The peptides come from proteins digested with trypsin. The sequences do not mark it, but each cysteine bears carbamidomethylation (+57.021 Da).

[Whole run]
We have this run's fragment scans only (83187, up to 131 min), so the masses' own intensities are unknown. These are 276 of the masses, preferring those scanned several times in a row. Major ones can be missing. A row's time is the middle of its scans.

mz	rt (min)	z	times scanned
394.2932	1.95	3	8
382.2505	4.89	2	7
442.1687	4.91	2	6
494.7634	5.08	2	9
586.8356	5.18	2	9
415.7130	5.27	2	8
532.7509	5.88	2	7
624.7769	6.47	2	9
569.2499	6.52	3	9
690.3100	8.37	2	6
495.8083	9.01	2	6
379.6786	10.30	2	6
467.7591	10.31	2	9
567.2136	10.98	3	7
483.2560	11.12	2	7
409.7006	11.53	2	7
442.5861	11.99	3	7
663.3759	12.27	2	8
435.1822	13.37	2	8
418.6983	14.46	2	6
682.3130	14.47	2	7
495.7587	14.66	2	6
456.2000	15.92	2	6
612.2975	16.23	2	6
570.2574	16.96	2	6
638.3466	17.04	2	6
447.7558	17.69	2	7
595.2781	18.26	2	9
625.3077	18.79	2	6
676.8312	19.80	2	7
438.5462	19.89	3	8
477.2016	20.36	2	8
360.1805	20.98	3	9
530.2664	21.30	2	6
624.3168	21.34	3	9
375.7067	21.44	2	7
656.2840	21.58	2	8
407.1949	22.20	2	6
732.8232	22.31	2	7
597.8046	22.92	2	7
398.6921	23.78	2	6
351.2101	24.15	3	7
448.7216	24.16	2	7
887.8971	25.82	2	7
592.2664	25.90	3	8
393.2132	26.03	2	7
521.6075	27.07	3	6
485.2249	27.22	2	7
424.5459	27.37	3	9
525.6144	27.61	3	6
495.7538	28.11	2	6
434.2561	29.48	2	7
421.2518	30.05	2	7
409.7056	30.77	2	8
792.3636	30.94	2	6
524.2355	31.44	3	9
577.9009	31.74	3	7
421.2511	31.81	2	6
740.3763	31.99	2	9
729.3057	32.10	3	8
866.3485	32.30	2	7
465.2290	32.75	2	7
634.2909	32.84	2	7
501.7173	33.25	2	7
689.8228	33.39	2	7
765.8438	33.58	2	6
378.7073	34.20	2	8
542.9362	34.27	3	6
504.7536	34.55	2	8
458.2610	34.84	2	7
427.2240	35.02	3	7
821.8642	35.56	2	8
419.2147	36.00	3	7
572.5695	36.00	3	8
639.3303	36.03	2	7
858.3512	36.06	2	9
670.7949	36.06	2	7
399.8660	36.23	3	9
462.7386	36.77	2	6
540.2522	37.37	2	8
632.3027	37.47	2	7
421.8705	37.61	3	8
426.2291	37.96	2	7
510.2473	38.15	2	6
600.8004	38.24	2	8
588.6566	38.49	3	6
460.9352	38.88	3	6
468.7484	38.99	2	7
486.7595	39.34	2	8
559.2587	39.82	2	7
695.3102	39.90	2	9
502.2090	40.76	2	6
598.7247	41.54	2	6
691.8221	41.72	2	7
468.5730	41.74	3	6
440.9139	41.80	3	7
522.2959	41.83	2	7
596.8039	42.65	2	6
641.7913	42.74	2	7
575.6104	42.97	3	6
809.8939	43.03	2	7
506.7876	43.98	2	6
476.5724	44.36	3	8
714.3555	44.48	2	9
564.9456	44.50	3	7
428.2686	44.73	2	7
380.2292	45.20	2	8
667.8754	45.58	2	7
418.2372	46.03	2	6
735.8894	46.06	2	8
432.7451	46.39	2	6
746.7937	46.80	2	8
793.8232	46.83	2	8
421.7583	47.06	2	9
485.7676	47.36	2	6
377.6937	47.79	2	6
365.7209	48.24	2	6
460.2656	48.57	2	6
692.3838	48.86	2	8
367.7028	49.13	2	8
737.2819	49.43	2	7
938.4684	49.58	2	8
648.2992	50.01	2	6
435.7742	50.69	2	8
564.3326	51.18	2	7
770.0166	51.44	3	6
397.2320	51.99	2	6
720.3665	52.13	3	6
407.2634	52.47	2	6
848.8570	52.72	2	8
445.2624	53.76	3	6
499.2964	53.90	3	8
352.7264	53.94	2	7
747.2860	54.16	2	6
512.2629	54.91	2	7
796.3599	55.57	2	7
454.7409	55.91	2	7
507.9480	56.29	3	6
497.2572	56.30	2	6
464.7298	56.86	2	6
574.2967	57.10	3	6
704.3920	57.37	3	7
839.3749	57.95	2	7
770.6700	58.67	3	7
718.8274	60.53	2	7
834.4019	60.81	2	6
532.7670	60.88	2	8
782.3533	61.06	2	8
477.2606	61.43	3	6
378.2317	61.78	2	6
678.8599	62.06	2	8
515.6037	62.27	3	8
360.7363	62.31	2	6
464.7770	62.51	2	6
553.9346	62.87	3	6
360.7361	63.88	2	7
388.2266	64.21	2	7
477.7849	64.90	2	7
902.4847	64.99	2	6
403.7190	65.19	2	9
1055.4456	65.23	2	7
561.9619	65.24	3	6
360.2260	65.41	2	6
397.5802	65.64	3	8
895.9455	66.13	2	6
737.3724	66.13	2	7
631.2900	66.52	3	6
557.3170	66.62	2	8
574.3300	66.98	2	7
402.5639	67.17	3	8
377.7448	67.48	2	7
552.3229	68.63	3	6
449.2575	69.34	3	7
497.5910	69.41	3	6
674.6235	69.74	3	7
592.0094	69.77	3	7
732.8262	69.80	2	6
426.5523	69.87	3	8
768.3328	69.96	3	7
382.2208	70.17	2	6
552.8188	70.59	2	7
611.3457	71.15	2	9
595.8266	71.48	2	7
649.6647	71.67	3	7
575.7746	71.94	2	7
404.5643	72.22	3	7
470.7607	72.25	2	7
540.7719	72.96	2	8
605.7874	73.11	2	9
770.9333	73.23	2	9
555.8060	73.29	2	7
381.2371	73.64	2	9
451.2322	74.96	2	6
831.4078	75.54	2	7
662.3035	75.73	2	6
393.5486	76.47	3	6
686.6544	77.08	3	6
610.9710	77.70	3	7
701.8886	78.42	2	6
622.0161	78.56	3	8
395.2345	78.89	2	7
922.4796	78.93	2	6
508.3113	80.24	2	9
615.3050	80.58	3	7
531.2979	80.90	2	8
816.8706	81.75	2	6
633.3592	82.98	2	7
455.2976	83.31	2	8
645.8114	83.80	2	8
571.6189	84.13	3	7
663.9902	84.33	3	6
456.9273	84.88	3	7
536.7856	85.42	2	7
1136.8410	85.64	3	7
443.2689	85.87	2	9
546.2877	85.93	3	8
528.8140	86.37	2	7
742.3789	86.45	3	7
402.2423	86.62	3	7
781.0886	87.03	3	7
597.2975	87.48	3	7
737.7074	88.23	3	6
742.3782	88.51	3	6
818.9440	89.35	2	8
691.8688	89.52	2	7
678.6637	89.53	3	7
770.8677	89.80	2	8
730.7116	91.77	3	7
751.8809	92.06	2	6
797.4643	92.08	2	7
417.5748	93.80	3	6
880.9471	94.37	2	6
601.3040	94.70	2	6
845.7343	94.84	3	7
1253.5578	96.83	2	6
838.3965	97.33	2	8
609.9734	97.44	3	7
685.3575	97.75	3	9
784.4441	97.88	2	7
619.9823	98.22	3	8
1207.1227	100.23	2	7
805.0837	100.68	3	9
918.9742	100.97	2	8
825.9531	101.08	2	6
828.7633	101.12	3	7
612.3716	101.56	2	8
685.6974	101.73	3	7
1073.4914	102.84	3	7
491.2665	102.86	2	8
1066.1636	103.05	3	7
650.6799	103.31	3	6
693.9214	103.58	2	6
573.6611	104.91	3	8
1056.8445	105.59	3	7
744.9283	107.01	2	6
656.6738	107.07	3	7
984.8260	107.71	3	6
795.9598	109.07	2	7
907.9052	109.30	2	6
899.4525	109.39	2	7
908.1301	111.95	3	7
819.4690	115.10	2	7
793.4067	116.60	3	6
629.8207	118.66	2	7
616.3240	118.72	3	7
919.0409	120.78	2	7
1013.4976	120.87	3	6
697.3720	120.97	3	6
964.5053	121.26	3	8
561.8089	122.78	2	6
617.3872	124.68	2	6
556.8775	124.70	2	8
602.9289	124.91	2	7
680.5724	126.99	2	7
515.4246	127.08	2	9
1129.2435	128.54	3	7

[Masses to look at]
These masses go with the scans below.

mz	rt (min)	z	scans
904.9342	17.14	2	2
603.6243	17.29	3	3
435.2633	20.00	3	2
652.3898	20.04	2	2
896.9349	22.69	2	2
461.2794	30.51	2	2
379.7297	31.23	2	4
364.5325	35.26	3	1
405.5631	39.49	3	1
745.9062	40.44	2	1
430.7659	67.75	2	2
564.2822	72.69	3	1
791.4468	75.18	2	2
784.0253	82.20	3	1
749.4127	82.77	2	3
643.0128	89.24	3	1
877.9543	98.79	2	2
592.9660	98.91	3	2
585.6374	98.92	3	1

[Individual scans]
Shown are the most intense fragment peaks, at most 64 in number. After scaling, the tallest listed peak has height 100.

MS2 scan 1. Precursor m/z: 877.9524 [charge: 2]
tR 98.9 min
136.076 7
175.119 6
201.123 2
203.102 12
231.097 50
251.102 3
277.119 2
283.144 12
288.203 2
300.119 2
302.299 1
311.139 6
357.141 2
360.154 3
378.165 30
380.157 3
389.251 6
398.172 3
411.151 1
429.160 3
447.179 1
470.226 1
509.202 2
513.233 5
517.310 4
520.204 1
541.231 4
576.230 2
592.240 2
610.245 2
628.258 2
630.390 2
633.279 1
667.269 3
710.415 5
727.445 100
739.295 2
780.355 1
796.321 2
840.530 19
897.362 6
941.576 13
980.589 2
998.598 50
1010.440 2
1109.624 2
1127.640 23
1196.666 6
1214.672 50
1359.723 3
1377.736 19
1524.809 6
Fragment annotation:
175.119  y1
288.203  y2
389.251  y3
517.310  y4
630.390  y5
727.445  y6
840.530  y7
941.576  y8
998.598  y9
1127.640  y10
1214.672  y11
1377.736  y12
1524.809  y13
231.097  b2
378.165  b3
541.231  b4
628.258  b5
710.415  y6-NH3
980.589  y9-H2O
1109.624  y10-H2O
1196.666  y11-H2O
1359.723  y12-H2O
360.154  b3-H2O
610.245  b5-H2O
739.295  b6-H2O
897.362  b8-H2O
1010.440  b9-H2O
203.102  a2
513.233  a4
251.102  int. YS
277.119  int. EF
283.144  int. FY-CO
311.139  int. FY
380.157  int. FYS-H2O
398.172  int. FYS
136.076  imm. Y
Proposed sequence: TEFYSEGTIPLQTLR
Confidence: very high
Other contenders: nothing close

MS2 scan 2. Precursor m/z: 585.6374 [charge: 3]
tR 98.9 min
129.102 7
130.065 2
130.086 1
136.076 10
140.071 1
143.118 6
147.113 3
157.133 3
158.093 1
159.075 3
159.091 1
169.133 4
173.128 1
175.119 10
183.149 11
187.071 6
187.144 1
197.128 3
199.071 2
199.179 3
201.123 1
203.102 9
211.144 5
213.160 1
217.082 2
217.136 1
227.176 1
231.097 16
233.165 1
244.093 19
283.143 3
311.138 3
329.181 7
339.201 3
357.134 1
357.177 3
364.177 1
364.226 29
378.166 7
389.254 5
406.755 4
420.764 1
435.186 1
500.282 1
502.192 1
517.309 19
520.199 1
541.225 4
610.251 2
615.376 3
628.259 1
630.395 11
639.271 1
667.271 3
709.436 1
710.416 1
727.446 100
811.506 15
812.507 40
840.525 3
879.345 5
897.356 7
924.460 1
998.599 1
Same neutral mass as scan 1, in a different charge state and at about the same time. Recurring here: that scan's b5, y1, y3, y4, y5, y6, y7 and y9.
Fragment annotation:
175.119  y1
389.254  y3
517.309  y4
630.395  y5
727.446  y6
364.226  y6²⁺
840.525  y7
420.764  y7²⁺
998.599  y9
231.097  b2
378.166  b3
541.225  b4
628.259  b5
158.093  y1-NH3
500.282  y4-NH3
709.436  y6-H2O
710.416  y6-NH3
610.251  b5-H2O
897.356  b8-H2O
203.102  a2
159.075  int. GT
183.149  int. IP-CO
187.071  int. EG
199.071  int. SE-H2O
211.144  int. IP
217.082  int. SE
283.143  int. FY-CO
311.138  int. FY
339.201  int. PLQ
136.076  imm. Y
Proposed sequence: TEFYSEGTIPLQTLR
Confidence: very high
Other contenders: nothing close

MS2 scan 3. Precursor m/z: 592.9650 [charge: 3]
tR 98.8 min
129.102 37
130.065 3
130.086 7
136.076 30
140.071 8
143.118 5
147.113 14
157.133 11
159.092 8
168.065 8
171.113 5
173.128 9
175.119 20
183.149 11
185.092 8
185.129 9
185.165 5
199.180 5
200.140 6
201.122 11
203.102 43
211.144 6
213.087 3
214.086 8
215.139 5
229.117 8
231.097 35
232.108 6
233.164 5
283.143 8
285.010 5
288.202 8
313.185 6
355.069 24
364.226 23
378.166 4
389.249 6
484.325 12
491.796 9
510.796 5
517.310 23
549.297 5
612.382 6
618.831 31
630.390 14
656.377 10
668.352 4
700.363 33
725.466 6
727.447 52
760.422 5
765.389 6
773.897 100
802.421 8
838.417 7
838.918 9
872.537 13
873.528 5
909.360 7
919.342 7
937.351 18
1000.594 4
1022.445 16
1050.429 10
Compared with scan 2, the neutral mass is about 21.98 Da heavier. Recurring here: scan 2's b2, b3, y1, y3, y4, y5, y6 and y6²⁺.
Fragment annotation:
175.119  y1
288.202  y2
389.249  y3
517.310  y4
630.390  y5
727.447  y6
364.226  y6²⁺
618.831  y11²⁺
700.363  y12²⁺
773.897  y13²⁺
838.417  y14²⁺
231.097  b2
378.166  b3
937.351  b8
1050.429  b9
612.382  y5-H2O
765.389  y13-NH3²⁺
213.087  b2-H2O
919.342  b8-H2O
203.102  a2
909.360  a8
1022.445  a9
183.149  int. IP-CO
211.144  int. IP
215.139  int. TI
136.076  imm. Y
838.918  y14²⁺+i
Proposed sequence: TEFYSEGTIPLQTLR and a sodium ion in place of a proton (+21.982 Da), position not fixed by the fragments
Confidence: high
Other contenders: nothing close

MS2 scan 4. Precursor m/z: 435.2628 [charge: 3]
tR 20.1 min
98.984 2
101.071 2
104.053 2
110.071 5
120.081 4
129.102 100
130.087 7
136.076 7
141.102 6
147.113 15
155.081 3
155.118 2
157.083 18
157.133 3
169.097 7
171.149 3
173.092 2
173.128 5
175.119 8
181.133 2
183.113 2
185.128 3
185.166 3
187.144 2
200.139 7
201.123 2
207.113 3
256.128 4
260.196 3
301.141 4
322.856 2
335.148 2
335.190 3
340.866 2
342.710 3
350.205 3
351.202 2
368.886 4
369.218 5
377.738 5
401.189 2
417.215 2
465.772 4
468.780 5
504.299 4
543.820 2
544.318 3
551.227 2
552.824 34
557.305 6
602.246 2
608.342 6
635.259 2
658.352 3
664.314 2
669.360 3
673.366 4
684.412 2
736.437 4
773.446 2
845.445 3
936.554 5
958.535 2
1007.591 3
Fragment annotation:
147.113  y1
260.196  y2
608.342  y5
736.437  y6
936.554  y8
468.780  y8²⁺
1007.591  y9
504.299  y9²⁺
552.824  y10²⁺
368.886  y10³⁺
200.139  b2
129.102  y1-H2O
130.087  y1-NH3
543.820  y10-H2O²⁺
544.318  y10-NH3²⁺
183.113  b2-NH3
351.202  b4-NH3
256.128  int. PAS
101.071  imm. Q
136.076  imm. Y
369.218  y10³⁺+i
Proposed sequence: AKPASLKGQYIK
Confidence: very high
Other contenders: nothing close

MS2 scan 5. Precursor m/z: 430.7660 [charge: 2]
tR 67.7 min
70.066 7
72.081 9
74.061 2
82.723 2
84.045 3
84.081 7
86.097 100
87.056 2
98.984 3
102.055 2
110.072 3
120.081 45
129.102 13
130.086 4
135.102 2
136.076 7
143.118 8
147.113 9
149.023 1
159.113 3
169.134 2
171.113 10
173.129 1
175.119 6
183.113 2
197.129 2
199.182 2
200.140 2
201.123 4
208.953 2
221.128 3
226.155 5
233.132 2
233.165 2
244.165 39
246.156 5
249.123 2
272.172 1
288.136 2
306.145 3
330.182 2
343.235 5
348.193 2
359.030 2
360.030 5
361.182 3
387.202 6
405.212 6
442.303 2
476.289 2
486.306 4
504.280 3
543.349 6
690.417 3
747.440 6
Fragment annotation:
147.113  y1
244.165  y2
343.235  y3
442.303  y4
543.349  y5
690.417  y6
747.440  y7
171.113  b2
129.102  y1-H2O
130.086  y1-NH3
226.155  y2-H2O
143.118  a2
169.134  int. VP-CO
173.129  int. TV-CO
183.113  int. TV-H2O
197.129  int. VP
201.123  int. TV
221.128  int. FT-CO
249.123  int. FT
288.136  int. GFT-H2O
306.145  int. GFT
330.182  int. FTV-H2O
348.193  int. FTV
405.212  int. GFTV
70.066  imm. P
72.081  imm. V
74.061  imm. T
84.081  imm. K-NH3
86.097  imm. L/I
120.081  imm. F
Proposed sequence: LGFTVVPK
Confidence: very high
Other contenders: nothing close

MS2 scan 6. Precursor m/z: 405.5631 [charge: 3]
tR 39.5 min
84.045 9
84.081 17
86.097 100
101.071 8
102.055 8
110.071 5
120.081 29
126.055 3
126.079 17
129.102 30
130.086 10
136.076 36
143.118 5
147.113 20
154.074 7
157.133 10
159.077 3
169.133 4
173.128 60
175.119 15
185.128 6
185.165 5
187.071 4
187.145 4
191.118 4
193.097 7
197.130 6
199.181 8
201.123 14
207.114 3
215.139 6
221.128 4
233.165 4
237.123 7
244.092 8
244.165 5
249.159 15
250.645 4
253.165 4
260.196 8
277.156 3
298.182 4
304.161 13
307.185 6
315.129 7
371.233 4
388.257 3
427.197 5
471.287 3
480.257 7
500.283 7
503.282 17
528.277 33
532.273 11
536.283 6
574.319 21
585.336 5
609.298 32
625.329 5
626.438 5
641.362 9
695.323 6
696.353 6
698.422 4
Fragment annotation:
147.113  y1
260.196  y2
574.319  y5
528.277  b4
641.362  b5
129.102  y1-H2O
130.086  y1-NH3
371.233  y3-H2O
215.139  a2
500.283  a4
315.129  int. NAE
84.045  imm. E-H2O
84.081  imm. K-NH3
86.097  imm. L/I
102.055  imm. E
Proposed sequence: IEERLNAELK
Confidence: low
Other contenders: nothing close

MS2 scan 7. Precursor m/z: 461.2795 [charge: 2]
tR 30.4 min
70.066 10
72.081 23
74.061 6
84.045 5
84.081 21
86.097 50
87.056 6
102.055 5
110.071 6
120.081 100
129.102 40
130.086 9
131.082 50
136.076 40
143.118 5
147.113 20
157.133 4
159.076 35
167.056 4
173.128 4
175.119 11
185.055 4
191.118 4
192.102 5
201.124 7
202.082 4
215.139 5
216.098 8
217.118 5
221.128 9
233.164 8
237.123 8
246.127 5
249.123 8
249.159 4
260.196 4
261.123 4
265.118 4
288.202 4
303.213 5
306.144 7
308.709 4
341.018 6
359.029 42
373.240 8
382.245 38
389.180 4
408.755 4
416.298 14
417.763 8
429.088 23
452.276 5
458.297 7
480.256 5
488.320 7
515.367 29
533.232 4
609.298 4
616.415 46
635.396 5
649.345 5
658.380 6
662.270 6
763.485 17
Fragment annotation:
147.113  y1
303.213  y2
416.298  y3
515.367  y4
616.415  y5
308.709  y5²⁺
763.485  y6
382.245  y6²⁺
417.763  y7²⁺
159.076  b2
306.144  b3
129.102  y1-H2O
130.086  y1-NH3
373.240  y6-H2O²⁺
408.755  y7-H2O²⁺
389.180  b4-H2O
131.082  a2
452.276  prec-H2O²⁺
173.128  int. TV-CO
201.124  int. TV
221.128  int. FT-CO
249.123  int. FT
72.081  imm. V
74.061  imm. T
84.081  imm. K-NH3
86.097  imm. L/I
120.081  imm. F
Proposed sequence: SAFTVIRK
Confidence: very high
Other contenders: nothing close

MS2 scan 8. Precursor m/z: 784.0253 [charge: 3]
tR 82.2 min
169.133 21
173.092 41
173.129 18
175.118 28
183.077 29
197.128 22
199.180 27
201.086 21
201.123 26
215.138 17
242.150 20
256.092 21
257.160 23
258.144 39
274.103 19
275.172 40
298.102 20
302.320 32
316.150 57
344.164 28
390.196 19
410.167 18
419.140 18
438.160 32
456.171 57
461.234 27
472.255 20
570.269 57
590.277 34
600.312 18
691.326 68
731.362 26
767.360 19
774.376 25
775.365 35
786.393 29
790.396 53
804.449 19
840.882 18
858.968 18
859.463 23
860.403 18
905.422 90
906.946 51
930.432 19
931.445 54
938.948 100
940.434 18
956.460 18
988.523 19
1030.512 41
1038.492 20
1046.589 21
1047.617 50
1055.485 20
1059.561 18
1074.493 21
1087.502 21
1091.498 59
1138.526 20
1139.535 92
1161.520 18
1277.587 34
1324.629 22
Fragment annotation:
275.172  y2
390.196  y3
461.234  y4
590.277  y5
691.326  y6
790.396  y7
905.422  y8
1091.498  y9
1277.587  y10
767.360  y12²⁺
840.882  y13²⁺
938.948  y15²⁺
201.086  b2
257.160  y2-H2O
258.144  y2-NH3
906.946  y15-CH4SO²⁺
930.432  y15-NH3²⁺
183.077  b2-H2O
298.102  b3-H2O
456.171  b5-H2O
1055.485  b10-H2O
173.092  a2
169.133  int. PV-CO
173.129  int. VT-CO
197.128  int. PV
201.123  int. VT
256.092  int. DGT-H2O
274.103  int. DGT
316.150  int. DVT
344.164  int. PVM[Oxidation]
472.255  int. PVM[Oxidation]K
600.312  int. PVM[Oxidation]KQ
786.393  int. PVM[Oxidation]KQW
Proposed sequence: EADGTPVM[Oxidation]KQWWDVTEADQK
Confidence: very high
Other contenders: nothing close

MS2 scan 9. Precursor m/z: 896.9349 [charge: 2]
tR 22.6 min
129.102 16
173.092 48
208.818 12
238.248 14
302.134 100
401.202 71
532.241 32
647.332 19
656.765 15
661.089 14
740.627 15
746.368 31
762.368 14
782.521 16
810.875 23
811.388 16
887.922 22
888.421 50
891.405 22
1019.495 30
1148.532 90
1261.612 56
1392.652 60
Fragment annotation:
647.332  y5
762.368  y6
891.405  y7
1019.495  y8
1148.532  y9
1261.612  y10
1392.652  y11
746.368  y12²⁺
810.875  y13²⁺
173.092  b2
302.134  b3
401.202  b4
532.241  b5
129.102  y1-H2O
887.922  prec-H2O²⁺
888.421  prec-NH3²⁺
Proposed sequence: TAEVMIEKEDNEKEK
Confidence: very high
Other contenders: nothing close

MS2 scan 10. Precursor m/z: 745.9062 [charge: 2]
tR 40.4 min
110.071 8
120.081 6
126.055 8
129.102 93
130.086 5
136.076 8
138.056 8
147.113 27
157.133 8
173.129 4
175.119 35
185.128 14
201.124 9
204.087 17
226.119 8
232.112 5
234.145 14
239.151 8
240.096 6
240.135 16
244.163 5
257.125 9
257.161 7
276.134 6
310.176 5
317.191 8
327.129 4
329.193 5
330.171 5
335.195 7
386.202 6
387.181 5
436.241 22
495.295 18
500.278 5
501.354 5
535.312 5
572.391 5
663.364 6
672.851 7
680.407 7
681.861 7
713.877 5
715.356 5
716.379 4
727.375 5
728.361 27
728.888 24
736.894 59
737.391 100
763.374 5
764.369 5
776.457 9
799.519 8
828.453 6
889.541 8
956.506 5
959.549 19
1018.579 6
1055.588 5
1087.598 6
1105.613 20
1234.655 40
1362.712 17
Fragment annotation:
147.113  y1
234.145  y2
335.195  y3
436.241  y4
535.312  y5
663.364  y6
776.457  y7
889.541  y8
1018.579  y9
1105.613  y10
1234.655  y11
1362.712  y12
681.861  y12²⁺
257.161  b2
386.202  b3
715.356  b6
828.453  b7
956.506  b8
1055.588  b9
672.851  b12²⁺
129.102  y1-H2O
130.086  y1-NH3
1087.598  y10-H2O
239.151  b2-H2O
240.135  b2-NH3
736.894  prec-H2O²⁺
737.391  prec-NH3²⁺
173.129  int. VT-CO
201.124  int. VT
Proposed sequence: KQESEILQVTTSK
Confidence: very high
Other contenders: nothing close

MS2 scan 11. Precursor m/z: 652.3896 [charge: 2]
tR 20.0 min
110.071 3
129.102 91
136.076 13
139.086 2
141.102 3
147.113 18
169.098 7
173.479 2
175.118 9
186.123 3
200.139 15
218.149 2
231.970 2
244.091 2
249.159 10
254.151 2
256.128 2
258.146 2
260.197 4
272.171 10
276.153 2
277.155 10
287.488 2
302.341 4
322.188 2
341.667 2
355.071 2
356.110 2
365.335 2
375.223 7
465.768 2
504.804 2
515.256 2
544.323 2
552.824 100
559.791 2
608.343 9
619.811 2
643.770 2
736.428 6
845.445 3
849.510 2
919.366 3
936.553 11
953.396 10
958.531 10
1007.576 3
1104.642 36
The same neutral mass as scan 4, at another charge and at about the same time. The peaks in common include scan 4's b2, y1, y2, y5, y6, y8, y9 and y10²⁺.
Fragment annotation:
147.113  y1
260.197  y2
608.343  y5
736.428  y6
849.510  y7
936.553  y8
1007.576  y9
1104.642  y10
552.824  y10²⁺
200.139  b2
129.102  y1-H2O
141.102  int. PA-CO
169.098  int. PA
186.123  int. KG
249.159  int. YI-CO
256.128  int. PAS
277.155  int. YI
136.076  imm. Y
Proposed sequence: AKPASLKGQYIK
Confidence: very high
Other contenders: nothing close

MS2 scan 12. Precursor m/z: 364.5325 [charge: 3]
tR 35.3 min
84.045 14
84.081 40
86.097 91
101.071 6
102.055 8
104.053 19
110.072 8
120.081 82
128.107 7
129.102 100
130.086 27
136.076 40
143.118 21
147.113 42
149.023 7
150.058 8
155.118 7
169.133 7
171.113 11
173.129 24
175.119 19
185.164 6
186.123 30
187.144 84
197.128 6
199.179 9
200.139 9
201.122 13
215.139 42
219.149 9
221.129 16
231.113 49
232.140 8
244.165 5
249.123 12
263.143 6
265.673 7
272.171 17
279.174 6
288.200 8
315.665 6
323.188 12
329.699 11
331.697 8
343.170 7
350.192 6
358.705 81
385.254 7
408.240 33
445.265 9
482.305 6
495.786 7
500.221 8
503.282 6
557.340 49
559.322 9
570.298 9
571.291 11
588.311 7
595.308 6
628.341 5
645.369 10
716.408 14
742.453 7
Fragment annotation:
147.113  y1
265.673  y4²⁺
645.369  y5
323.188  y5²⁺
716.408  y6
358.705  y6²⁺
408.240  y7²⁺
129.102  y1-H2O
130.086  y1-NH3
628.341  y5-NH3
350.192  y6-NH3²⁺
102.055  a1
249.123  a2
343.170  int. ADR
84.045  imm. E-H2O
84.081  imm. K-NH3
86.097  imm. L/I
120.081  imm. F
Proposed sequence: EFVADRLNK
Confidence: very high
Other contenders: nothing close

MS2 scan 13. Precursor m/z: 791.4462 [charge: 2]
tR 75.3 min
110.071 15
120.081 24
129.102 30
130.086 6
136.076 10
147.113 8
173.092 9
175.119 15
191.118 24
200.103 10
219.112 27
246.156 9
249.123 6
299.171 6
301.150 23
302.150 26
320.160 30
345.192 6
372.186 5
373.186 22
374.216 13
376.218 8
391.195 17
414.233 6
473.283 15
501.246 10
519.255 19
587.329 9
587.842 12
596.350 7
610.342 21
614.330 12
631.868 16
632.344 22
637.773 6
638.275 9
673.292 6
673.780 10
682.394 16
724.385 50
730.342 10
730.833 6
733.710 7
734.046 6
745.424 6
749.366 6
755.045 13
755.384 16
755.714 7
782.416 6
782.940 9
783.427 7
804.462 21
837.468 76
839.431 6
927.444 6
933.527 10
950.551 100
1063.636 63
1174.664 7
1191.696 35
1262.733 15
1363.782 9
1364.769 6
Fragment annotation:
175.119  y1
246.156  y2
374.216  y3
473.283  y4
610.342  y5
724.385  y6
837.468  y7
950.551  y8
1063.636  y9
1191.696  y10
596.350  y10²⁺
1262.733  y11
631.868  y11²⁺
1363.782  y12
682.394  y12²⁺
219.112  b2
320.160  b3
391.195  b4
519.255  b5
632.344  b6
745.424  b7
933.527  y8-NH3
1174.664  y10-NH3
587.842  y10-NH3²⁺
302.150  b3-H2O
373.186  b4-H2O
501.246  b5-H2O
614.330  b6-H2O
191.118  a2
782.940  prec-NH3²⁺
173.092  int. TA
200.103  int. AQ
249.123  int. FT
299.171  int. VQA
301.150  int. TAQ
414.233  int. TAQI
110.071  imm. H
120.081  imm. F
Proposed sequence: AFTAQIIINHVQAR
Confidence: very high
Other contenders: nothing close

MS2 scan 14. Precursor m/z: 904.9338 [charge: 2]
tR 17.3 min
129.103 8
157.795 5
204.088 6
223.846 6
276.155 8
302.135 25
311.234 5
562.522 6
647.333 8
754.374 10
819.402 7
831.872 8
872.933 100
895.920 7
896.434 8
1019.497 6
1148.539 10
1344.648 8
Relative to scan 9, this peptide measures about 16.00 Da heavier. Recurring here: that scan's b3, y5, y8 and y9. Moved by the same mass, divided by the ion's charge: that scan's y12²⁺ to 754.374.
Fragment annotation:
276.155  y2
647.333  y5
1019.497  y8
1148.539  y9
754.374  y12²⁺
302.135  b3
831.872  b14²⁺
129.103  y1-H2O
872.933  prec-CH4SO²⁺
895.920  prec-H2O²⁺
Proposed sequence: TAEVM[Oxidation]IEKEDNEKEK
Confidence: high
Other contenders: nothing close

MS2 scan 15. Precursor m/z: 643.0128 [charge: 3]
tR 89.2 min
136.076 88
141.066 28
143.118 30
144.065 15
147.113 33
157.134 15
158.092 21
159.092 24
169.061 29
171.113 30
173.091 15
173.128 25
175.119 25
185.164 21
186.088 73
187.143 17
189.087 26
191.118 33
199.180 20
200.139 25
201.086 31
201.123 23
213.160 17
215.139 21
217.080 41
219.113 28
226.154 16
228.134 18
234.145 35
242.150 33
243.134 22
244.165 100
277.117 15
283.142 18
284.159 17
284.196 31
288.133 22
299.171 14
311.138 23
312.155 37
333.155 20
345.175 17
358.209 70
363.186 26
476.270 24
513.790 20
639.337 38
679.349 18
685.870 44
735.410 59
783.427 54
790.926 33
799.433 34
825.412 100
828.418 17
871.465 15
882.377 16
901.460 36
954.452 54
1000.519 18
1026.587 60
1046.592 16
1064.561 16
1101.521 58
Fragment annotation:
147.113  y1
244.165  y2
1026.587  y9
513.790  y9²⁺
685.870  y12²⁺
735.410  y13²⁺
799.433  y14²⁺
217.080  b2
901.460  b8
226.154  y2-H2O
790.926  y14-NH3²⁺
312.155  b3-H2O
189.087  a2
299.171  int. QVA
Proposed sequence: DTIQVACLPEKDSLLPK
Confidence: high
Other contenders: nothing close

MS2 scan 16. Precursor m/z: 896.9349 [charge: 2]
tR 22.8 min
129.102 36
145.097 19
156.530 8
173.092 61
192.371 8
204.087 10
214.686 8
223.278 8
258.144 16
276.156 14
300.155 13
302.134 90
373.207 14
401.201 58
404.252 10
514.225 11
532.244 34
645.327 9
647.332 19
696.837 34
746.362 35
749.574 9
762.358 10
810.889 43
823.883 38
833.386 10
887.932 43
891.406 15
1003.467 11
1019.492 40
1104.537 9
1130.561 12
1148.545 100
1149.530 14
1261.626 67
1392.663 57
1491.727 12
The same precursor as scan 9 and at about the same time. Recurring here: that scan's y6, y7, y8, y9, y10, y11, y12²⁺ and y13²⁺.
Fragment annotation:
276.156  y2
404.252  y3
647.332  y5
762.358  y6
891.406  y7
1019.492  y8
1148.545  y9
1261.626  y10
1392.663  y11
696.837  y11²⁺
1491.727  y12
746.362  y12²⁺
810.889  y13²⁺
173.092  b2
302.134  b3
401.201  b4
532.244  b5
645.327  b6
823.883  b14²⁺
129.102  y1-H2O
258.144  y2-H2O
514.225  b5-H2O
145.097  a2
373.207  a4
887.932  prec-H2O²⁺
300.155  int. AEV
Proposed sequence: TAEVMIEKEDNEKEK
Confidence: very high
Other contenders: nothing close

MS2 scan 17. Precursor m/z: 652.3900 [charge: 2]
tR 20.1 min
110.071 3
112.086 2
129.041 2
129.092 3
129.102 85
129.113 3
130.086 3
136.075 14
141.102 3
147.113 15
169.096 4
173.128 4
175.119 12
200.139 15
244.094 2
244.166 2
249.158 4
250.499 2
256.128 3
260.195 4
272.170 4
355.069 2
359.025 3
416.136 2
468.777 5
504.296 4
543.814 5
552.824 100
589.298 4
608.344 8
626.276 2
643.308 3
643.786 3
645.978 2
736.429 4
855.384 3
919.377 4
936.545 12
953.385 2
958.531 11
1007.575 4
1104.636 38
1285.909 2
Same precursor as scan 11 and at about the same time. The peaks in common include that scan's y1, y2, y5, y6, y8, y9, y10 and y10²⁺.
Fragment annotation:
147.113  y1
260.195  y2
608.344  y5
736.429  y6
936.545  y8
468.777  y8²⁺
1007.575  y9
504.296  y9²⁺
1104.636  y10
552.824  y10²⁺
200.139  b2
129.102  y1-H2O
130.086  y1-NH3
543.814  y10-H2O²⁺
141.102  int. PA-CO
169.096  int. PA
256.128  int. PAS
136.075  imm. Y
Proposed sequence: AKPASLKGQYIK
Confidence: very high
Other contenders: nothing close

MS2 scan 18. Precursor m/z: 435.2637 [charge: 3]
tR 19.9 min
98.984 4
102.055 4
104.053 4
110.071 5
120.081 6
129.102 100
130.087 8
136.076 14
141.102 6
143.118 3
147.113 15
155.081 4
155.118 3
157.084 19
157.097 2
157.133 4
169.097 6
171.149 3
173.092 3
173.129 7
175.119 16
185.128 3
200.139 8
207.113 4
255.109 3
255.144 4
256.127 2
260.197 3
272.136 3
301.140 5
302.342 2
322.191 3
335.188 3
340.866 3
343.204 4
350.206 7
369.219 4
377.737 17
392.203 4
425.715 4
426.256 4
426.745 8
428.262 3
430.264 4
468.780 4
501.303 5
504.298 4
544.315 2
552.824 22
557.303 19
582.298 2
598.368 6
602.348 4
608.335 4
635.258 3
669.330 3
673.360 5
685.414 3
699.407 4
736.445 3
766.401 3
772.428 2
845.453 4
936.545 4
Same precursor as scan 4 and at about the same time. Shared peaks include scan 4's y1, y2, y5, y6, y8, y8²⁺, y9²⁺ and y10²⁺.
Fragment annotation:
147.113  y1
260.197  y2
608.335  y5
736.445  y6
936.545  y8
468.780  y8²⁺
504.298  y9²⁺
552.824  y10²⁺
200.139  b2
129.102  y1-H2O
130.087  y1-NH3
544.315  y10-NH3²⁺
256.127  int. PAS
136.076  imm. Y
Proposed sequence: AKPASLKGQYIK
Confidence: very high
Other contenders: nothing close

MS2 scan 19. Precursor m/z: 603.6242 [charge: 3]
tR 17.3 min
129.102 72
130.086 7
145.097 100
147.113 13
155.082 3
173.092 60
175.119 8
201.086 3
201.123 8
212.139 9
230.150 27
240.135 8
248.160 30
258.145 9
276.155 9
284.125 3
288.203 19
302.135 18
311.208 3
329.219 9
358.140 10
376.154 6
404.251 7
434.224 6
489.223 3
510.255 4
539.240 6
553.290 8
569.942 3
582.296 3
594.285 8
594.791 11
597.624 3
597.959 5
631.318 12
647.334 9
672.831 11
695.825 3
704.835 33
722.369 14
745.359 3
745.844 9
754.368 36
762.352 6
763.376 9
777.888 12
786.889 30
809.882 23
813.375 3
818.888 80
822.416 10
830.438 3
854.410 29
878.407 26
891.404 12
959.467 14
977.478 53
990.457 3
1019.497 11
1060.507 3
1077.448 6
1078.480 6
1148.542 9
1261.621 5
The same neutral mass as scan 14, at another charge and at about the same time. The peaks in common include that scan's b3, y2, y5, y8, y9 and y12²⁺.
Fragment annotation:
147.113  y1
276.155  y2
404.251  y3
647.334  y5
762.352  y6
891.404  y7
1019.497  y8
510.255  y8²⁺
1148.542  y9
1261.621  y10
631.318  y10²⁺
704.835  y11²⁺
754.368  y12²⁺
818.888  y13²⁺
854.410  y14²⁺
569.942  y14³⁺
173.092  b2
302.135  b3
129.102  y1-H2O
130.086  y1-NH3
258.145  y2-H2O
672.831  y11-CH4SO²⁺
695.825  y11-H2O²⁺
722.369  y12-CH4SO²⁺
745.359  y12-H2O²⁺
786.889  y13-CH4SO²⁺
809.882  y13-H2O²⁺
155.082  b2-H2O
284.125  b3-H2O
145.097  a2
597.624  prec-H2O³⁺
201.086  int. AE
358.140  int. EVM[Oxidation]-H2O
376.154  int. EVM[Oxidation]
597.959  prec-H2O³⁺+i
Proposed sequence: TAEVM[Oxidation]IEKEDNEKEK
Confidence: very high
Other contenders: nothing close
Probably co-isolated: TKVDETVADTK (2+), giving b2 230.150, y2 248.160, b3 329.219, y4 434.224, y8 878.407, b9 959.467, y9 977.478

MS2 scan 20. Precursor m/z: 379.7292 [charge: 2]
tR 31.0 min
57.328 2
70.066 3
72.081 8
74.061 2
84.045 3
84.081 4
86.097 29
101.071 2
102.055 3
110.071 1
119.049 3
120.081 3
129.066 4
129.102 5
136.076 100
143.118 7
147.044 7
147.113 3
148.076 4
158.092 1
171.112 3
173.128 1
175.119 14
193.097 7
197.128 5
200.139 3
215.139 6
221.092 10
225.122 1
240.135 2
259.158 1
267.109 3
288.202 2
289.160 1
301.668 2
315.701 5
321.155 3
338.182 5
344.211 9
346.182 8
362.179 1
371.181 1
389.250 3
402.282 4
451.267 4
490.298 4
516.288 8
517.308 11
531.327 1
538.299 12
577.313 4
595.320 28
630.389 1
Fragment annotation:
175.119  y1
402.282  y3
517.308  y4
259.158  y4²⁺
630.389  y5
315.701  y5²⁺
344.211  y6²⁺
129.066  b2
158.092  y1-NH3
101.071  a2
72.081  imm. V
84.081  imm. K-NH3
86.097  imm. L/I
Proposed sequence: AGLDVKR
Confidence: very high
Other contenders: nothing close

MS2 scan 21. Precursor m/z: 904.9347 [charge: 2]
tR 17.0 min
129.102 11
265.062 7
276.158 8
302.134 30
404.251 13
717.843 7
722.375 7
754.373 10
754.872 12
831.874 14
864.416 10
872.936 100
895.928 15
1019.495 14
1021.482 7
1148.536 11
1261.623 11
Same precursor as scan 14 and at about the same time. Shared peaks include that scan's b3, b14²⁺, y2, y8, y9 and y12²⁺.
Fragment annotation:
276.158  y2
404.251  y3
1019.495  y8
1148.536  y9
1261.623  y10
754.373  y12²⁺
302.134  b3
831.874  b14²⁺
129.102  y1-H2O
872.936  prec-CH4SO²⁺
895.928  prec-H2O²⁺
754.872  y12²⁺+i
Proposed sequence: TAEVM[Oxidation]IEKEDNEKEK
Confidence: very high
Other contenders: nothing close

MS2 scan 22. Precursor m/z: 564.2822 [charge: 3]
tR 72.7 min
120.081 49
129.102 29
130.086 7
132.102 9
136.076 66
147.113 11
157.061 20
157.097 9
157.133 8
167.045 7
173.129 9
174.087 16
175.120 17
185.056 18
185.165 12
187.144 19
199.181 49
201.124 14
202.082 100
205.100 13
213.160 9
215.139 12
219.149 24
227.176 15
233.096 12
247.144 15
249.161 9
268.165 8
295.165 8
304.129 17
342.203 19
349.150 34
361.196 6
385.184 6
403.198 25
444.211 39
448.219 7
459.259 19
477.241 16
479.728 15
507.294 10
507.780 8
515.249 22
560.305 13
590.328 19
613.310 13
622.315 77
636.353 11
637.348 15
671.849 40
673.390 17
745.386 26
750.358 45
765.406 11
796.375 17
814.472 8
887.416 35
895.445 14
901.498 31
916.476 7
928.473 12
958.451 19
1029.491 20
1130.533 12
Fragment annotation:
175.120  y1
477.241  y4
590.328  y5
750.358  y6
887.416  y7
444.211  y7²⁺
958.451  y8
479.728  y8²⁺
1029.491  y9
515.249  y9²⁺
1130.533  y10
622.315  y11²⁺
671.849  y12²⁺
745.386  y13²⁺
202.082  b2
349.150  b3
448.219  b4
613.310  y11-H2O²⁺
185.056  b2-NH3
174.087  a2
173.129  int. IS-CO
185.165  int. VL-CO
187.144  int. LT-CO
201.124  int. IS
213.160  int. VL
215.139  int. LT
219.149  int. FV-CO
247.144  int. FV
120.081  imm. F
Proposed sequence: SNFVLTAAHCISNTR
Confidence: very high
Other contenders: nothing close

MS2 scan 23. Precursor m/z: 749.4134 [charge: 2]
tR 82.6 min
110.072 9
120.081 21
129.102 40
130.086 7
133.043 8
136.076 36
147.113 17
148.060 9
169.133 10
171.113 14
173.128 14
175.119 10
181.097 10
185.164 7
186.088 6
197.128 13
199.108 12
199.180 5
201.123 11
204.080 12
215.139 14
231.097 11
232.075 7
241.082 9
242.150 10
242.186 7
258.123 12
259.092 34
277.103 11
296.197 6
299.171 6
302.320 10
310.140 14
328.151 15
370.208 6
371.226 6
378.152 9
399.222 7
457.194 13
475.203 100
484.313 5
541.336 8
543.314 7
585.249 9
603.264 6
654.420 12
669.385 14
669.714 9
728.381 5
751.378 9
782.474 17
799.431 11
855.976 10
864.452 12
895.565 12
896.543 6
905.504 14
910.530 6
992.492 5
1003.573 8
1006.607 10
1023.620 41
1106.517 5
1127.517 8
Fragment annotation:
148.060  y1
277.103  y2
378.152  y3
475.203  y4
603.264  y5
242.186  b2
371.226  b3
484.313  b4
541.336  b5
654.420  b6
782.474  b7
895.565  b8
1023.620  b9
259.092  y2-H2O
457.194  y4-H2O
585.249  y5-H2O
1006.607  b9-NH3
299.171  int. GLQ
310.140  int. PTE-H2O
328.151  int. PTE
370.208  int. QLQ
Proposed sequence: LKELGLQLQPTEE
Confidence: very high
Other contenders: nothing close

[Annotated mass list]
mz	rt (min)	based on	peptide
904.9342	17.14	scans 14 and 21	TAEVM[Oxidation]IEKEDNEKEK
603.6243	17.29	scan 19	TAEVM[Oxidation]IEKEDNEKEK
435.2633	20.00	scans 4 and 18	AKPASLKGQYIK
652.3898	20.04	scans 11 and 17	AKPASLKGQYIK
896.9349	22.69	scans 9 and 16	TAEVMIEKEDNEKEK
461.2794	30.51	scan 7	SAFTVIRK
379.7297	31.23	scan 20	AGLDVKR
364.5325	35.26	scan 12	EFVADRLNK
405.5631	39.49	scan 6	IEERLNAELK (uncertain)
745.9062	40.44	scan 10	KQESEILQVTTSK
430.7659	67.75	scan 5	LGFTVVPK
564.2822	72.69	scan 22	SNFVLTAAHCISNTR
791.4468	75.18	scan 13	AFTAQIIINHVQAR
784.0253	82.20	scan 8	EADGTPVM[Oxidation]KQWWDVTEADQK
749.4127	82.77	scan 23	LKELGLQLQPTEE
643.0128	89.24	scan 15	DTIQVACLPEKDSLLPK
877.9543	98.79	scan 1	TEFYSEGTIPLQTLR
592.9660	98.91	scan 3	TEFYSEGTIPLQTLR + a sodium ion in place of a proton (+21.982 Da) (site open)
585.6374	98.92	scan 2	TEFYSEGTIPLQTLR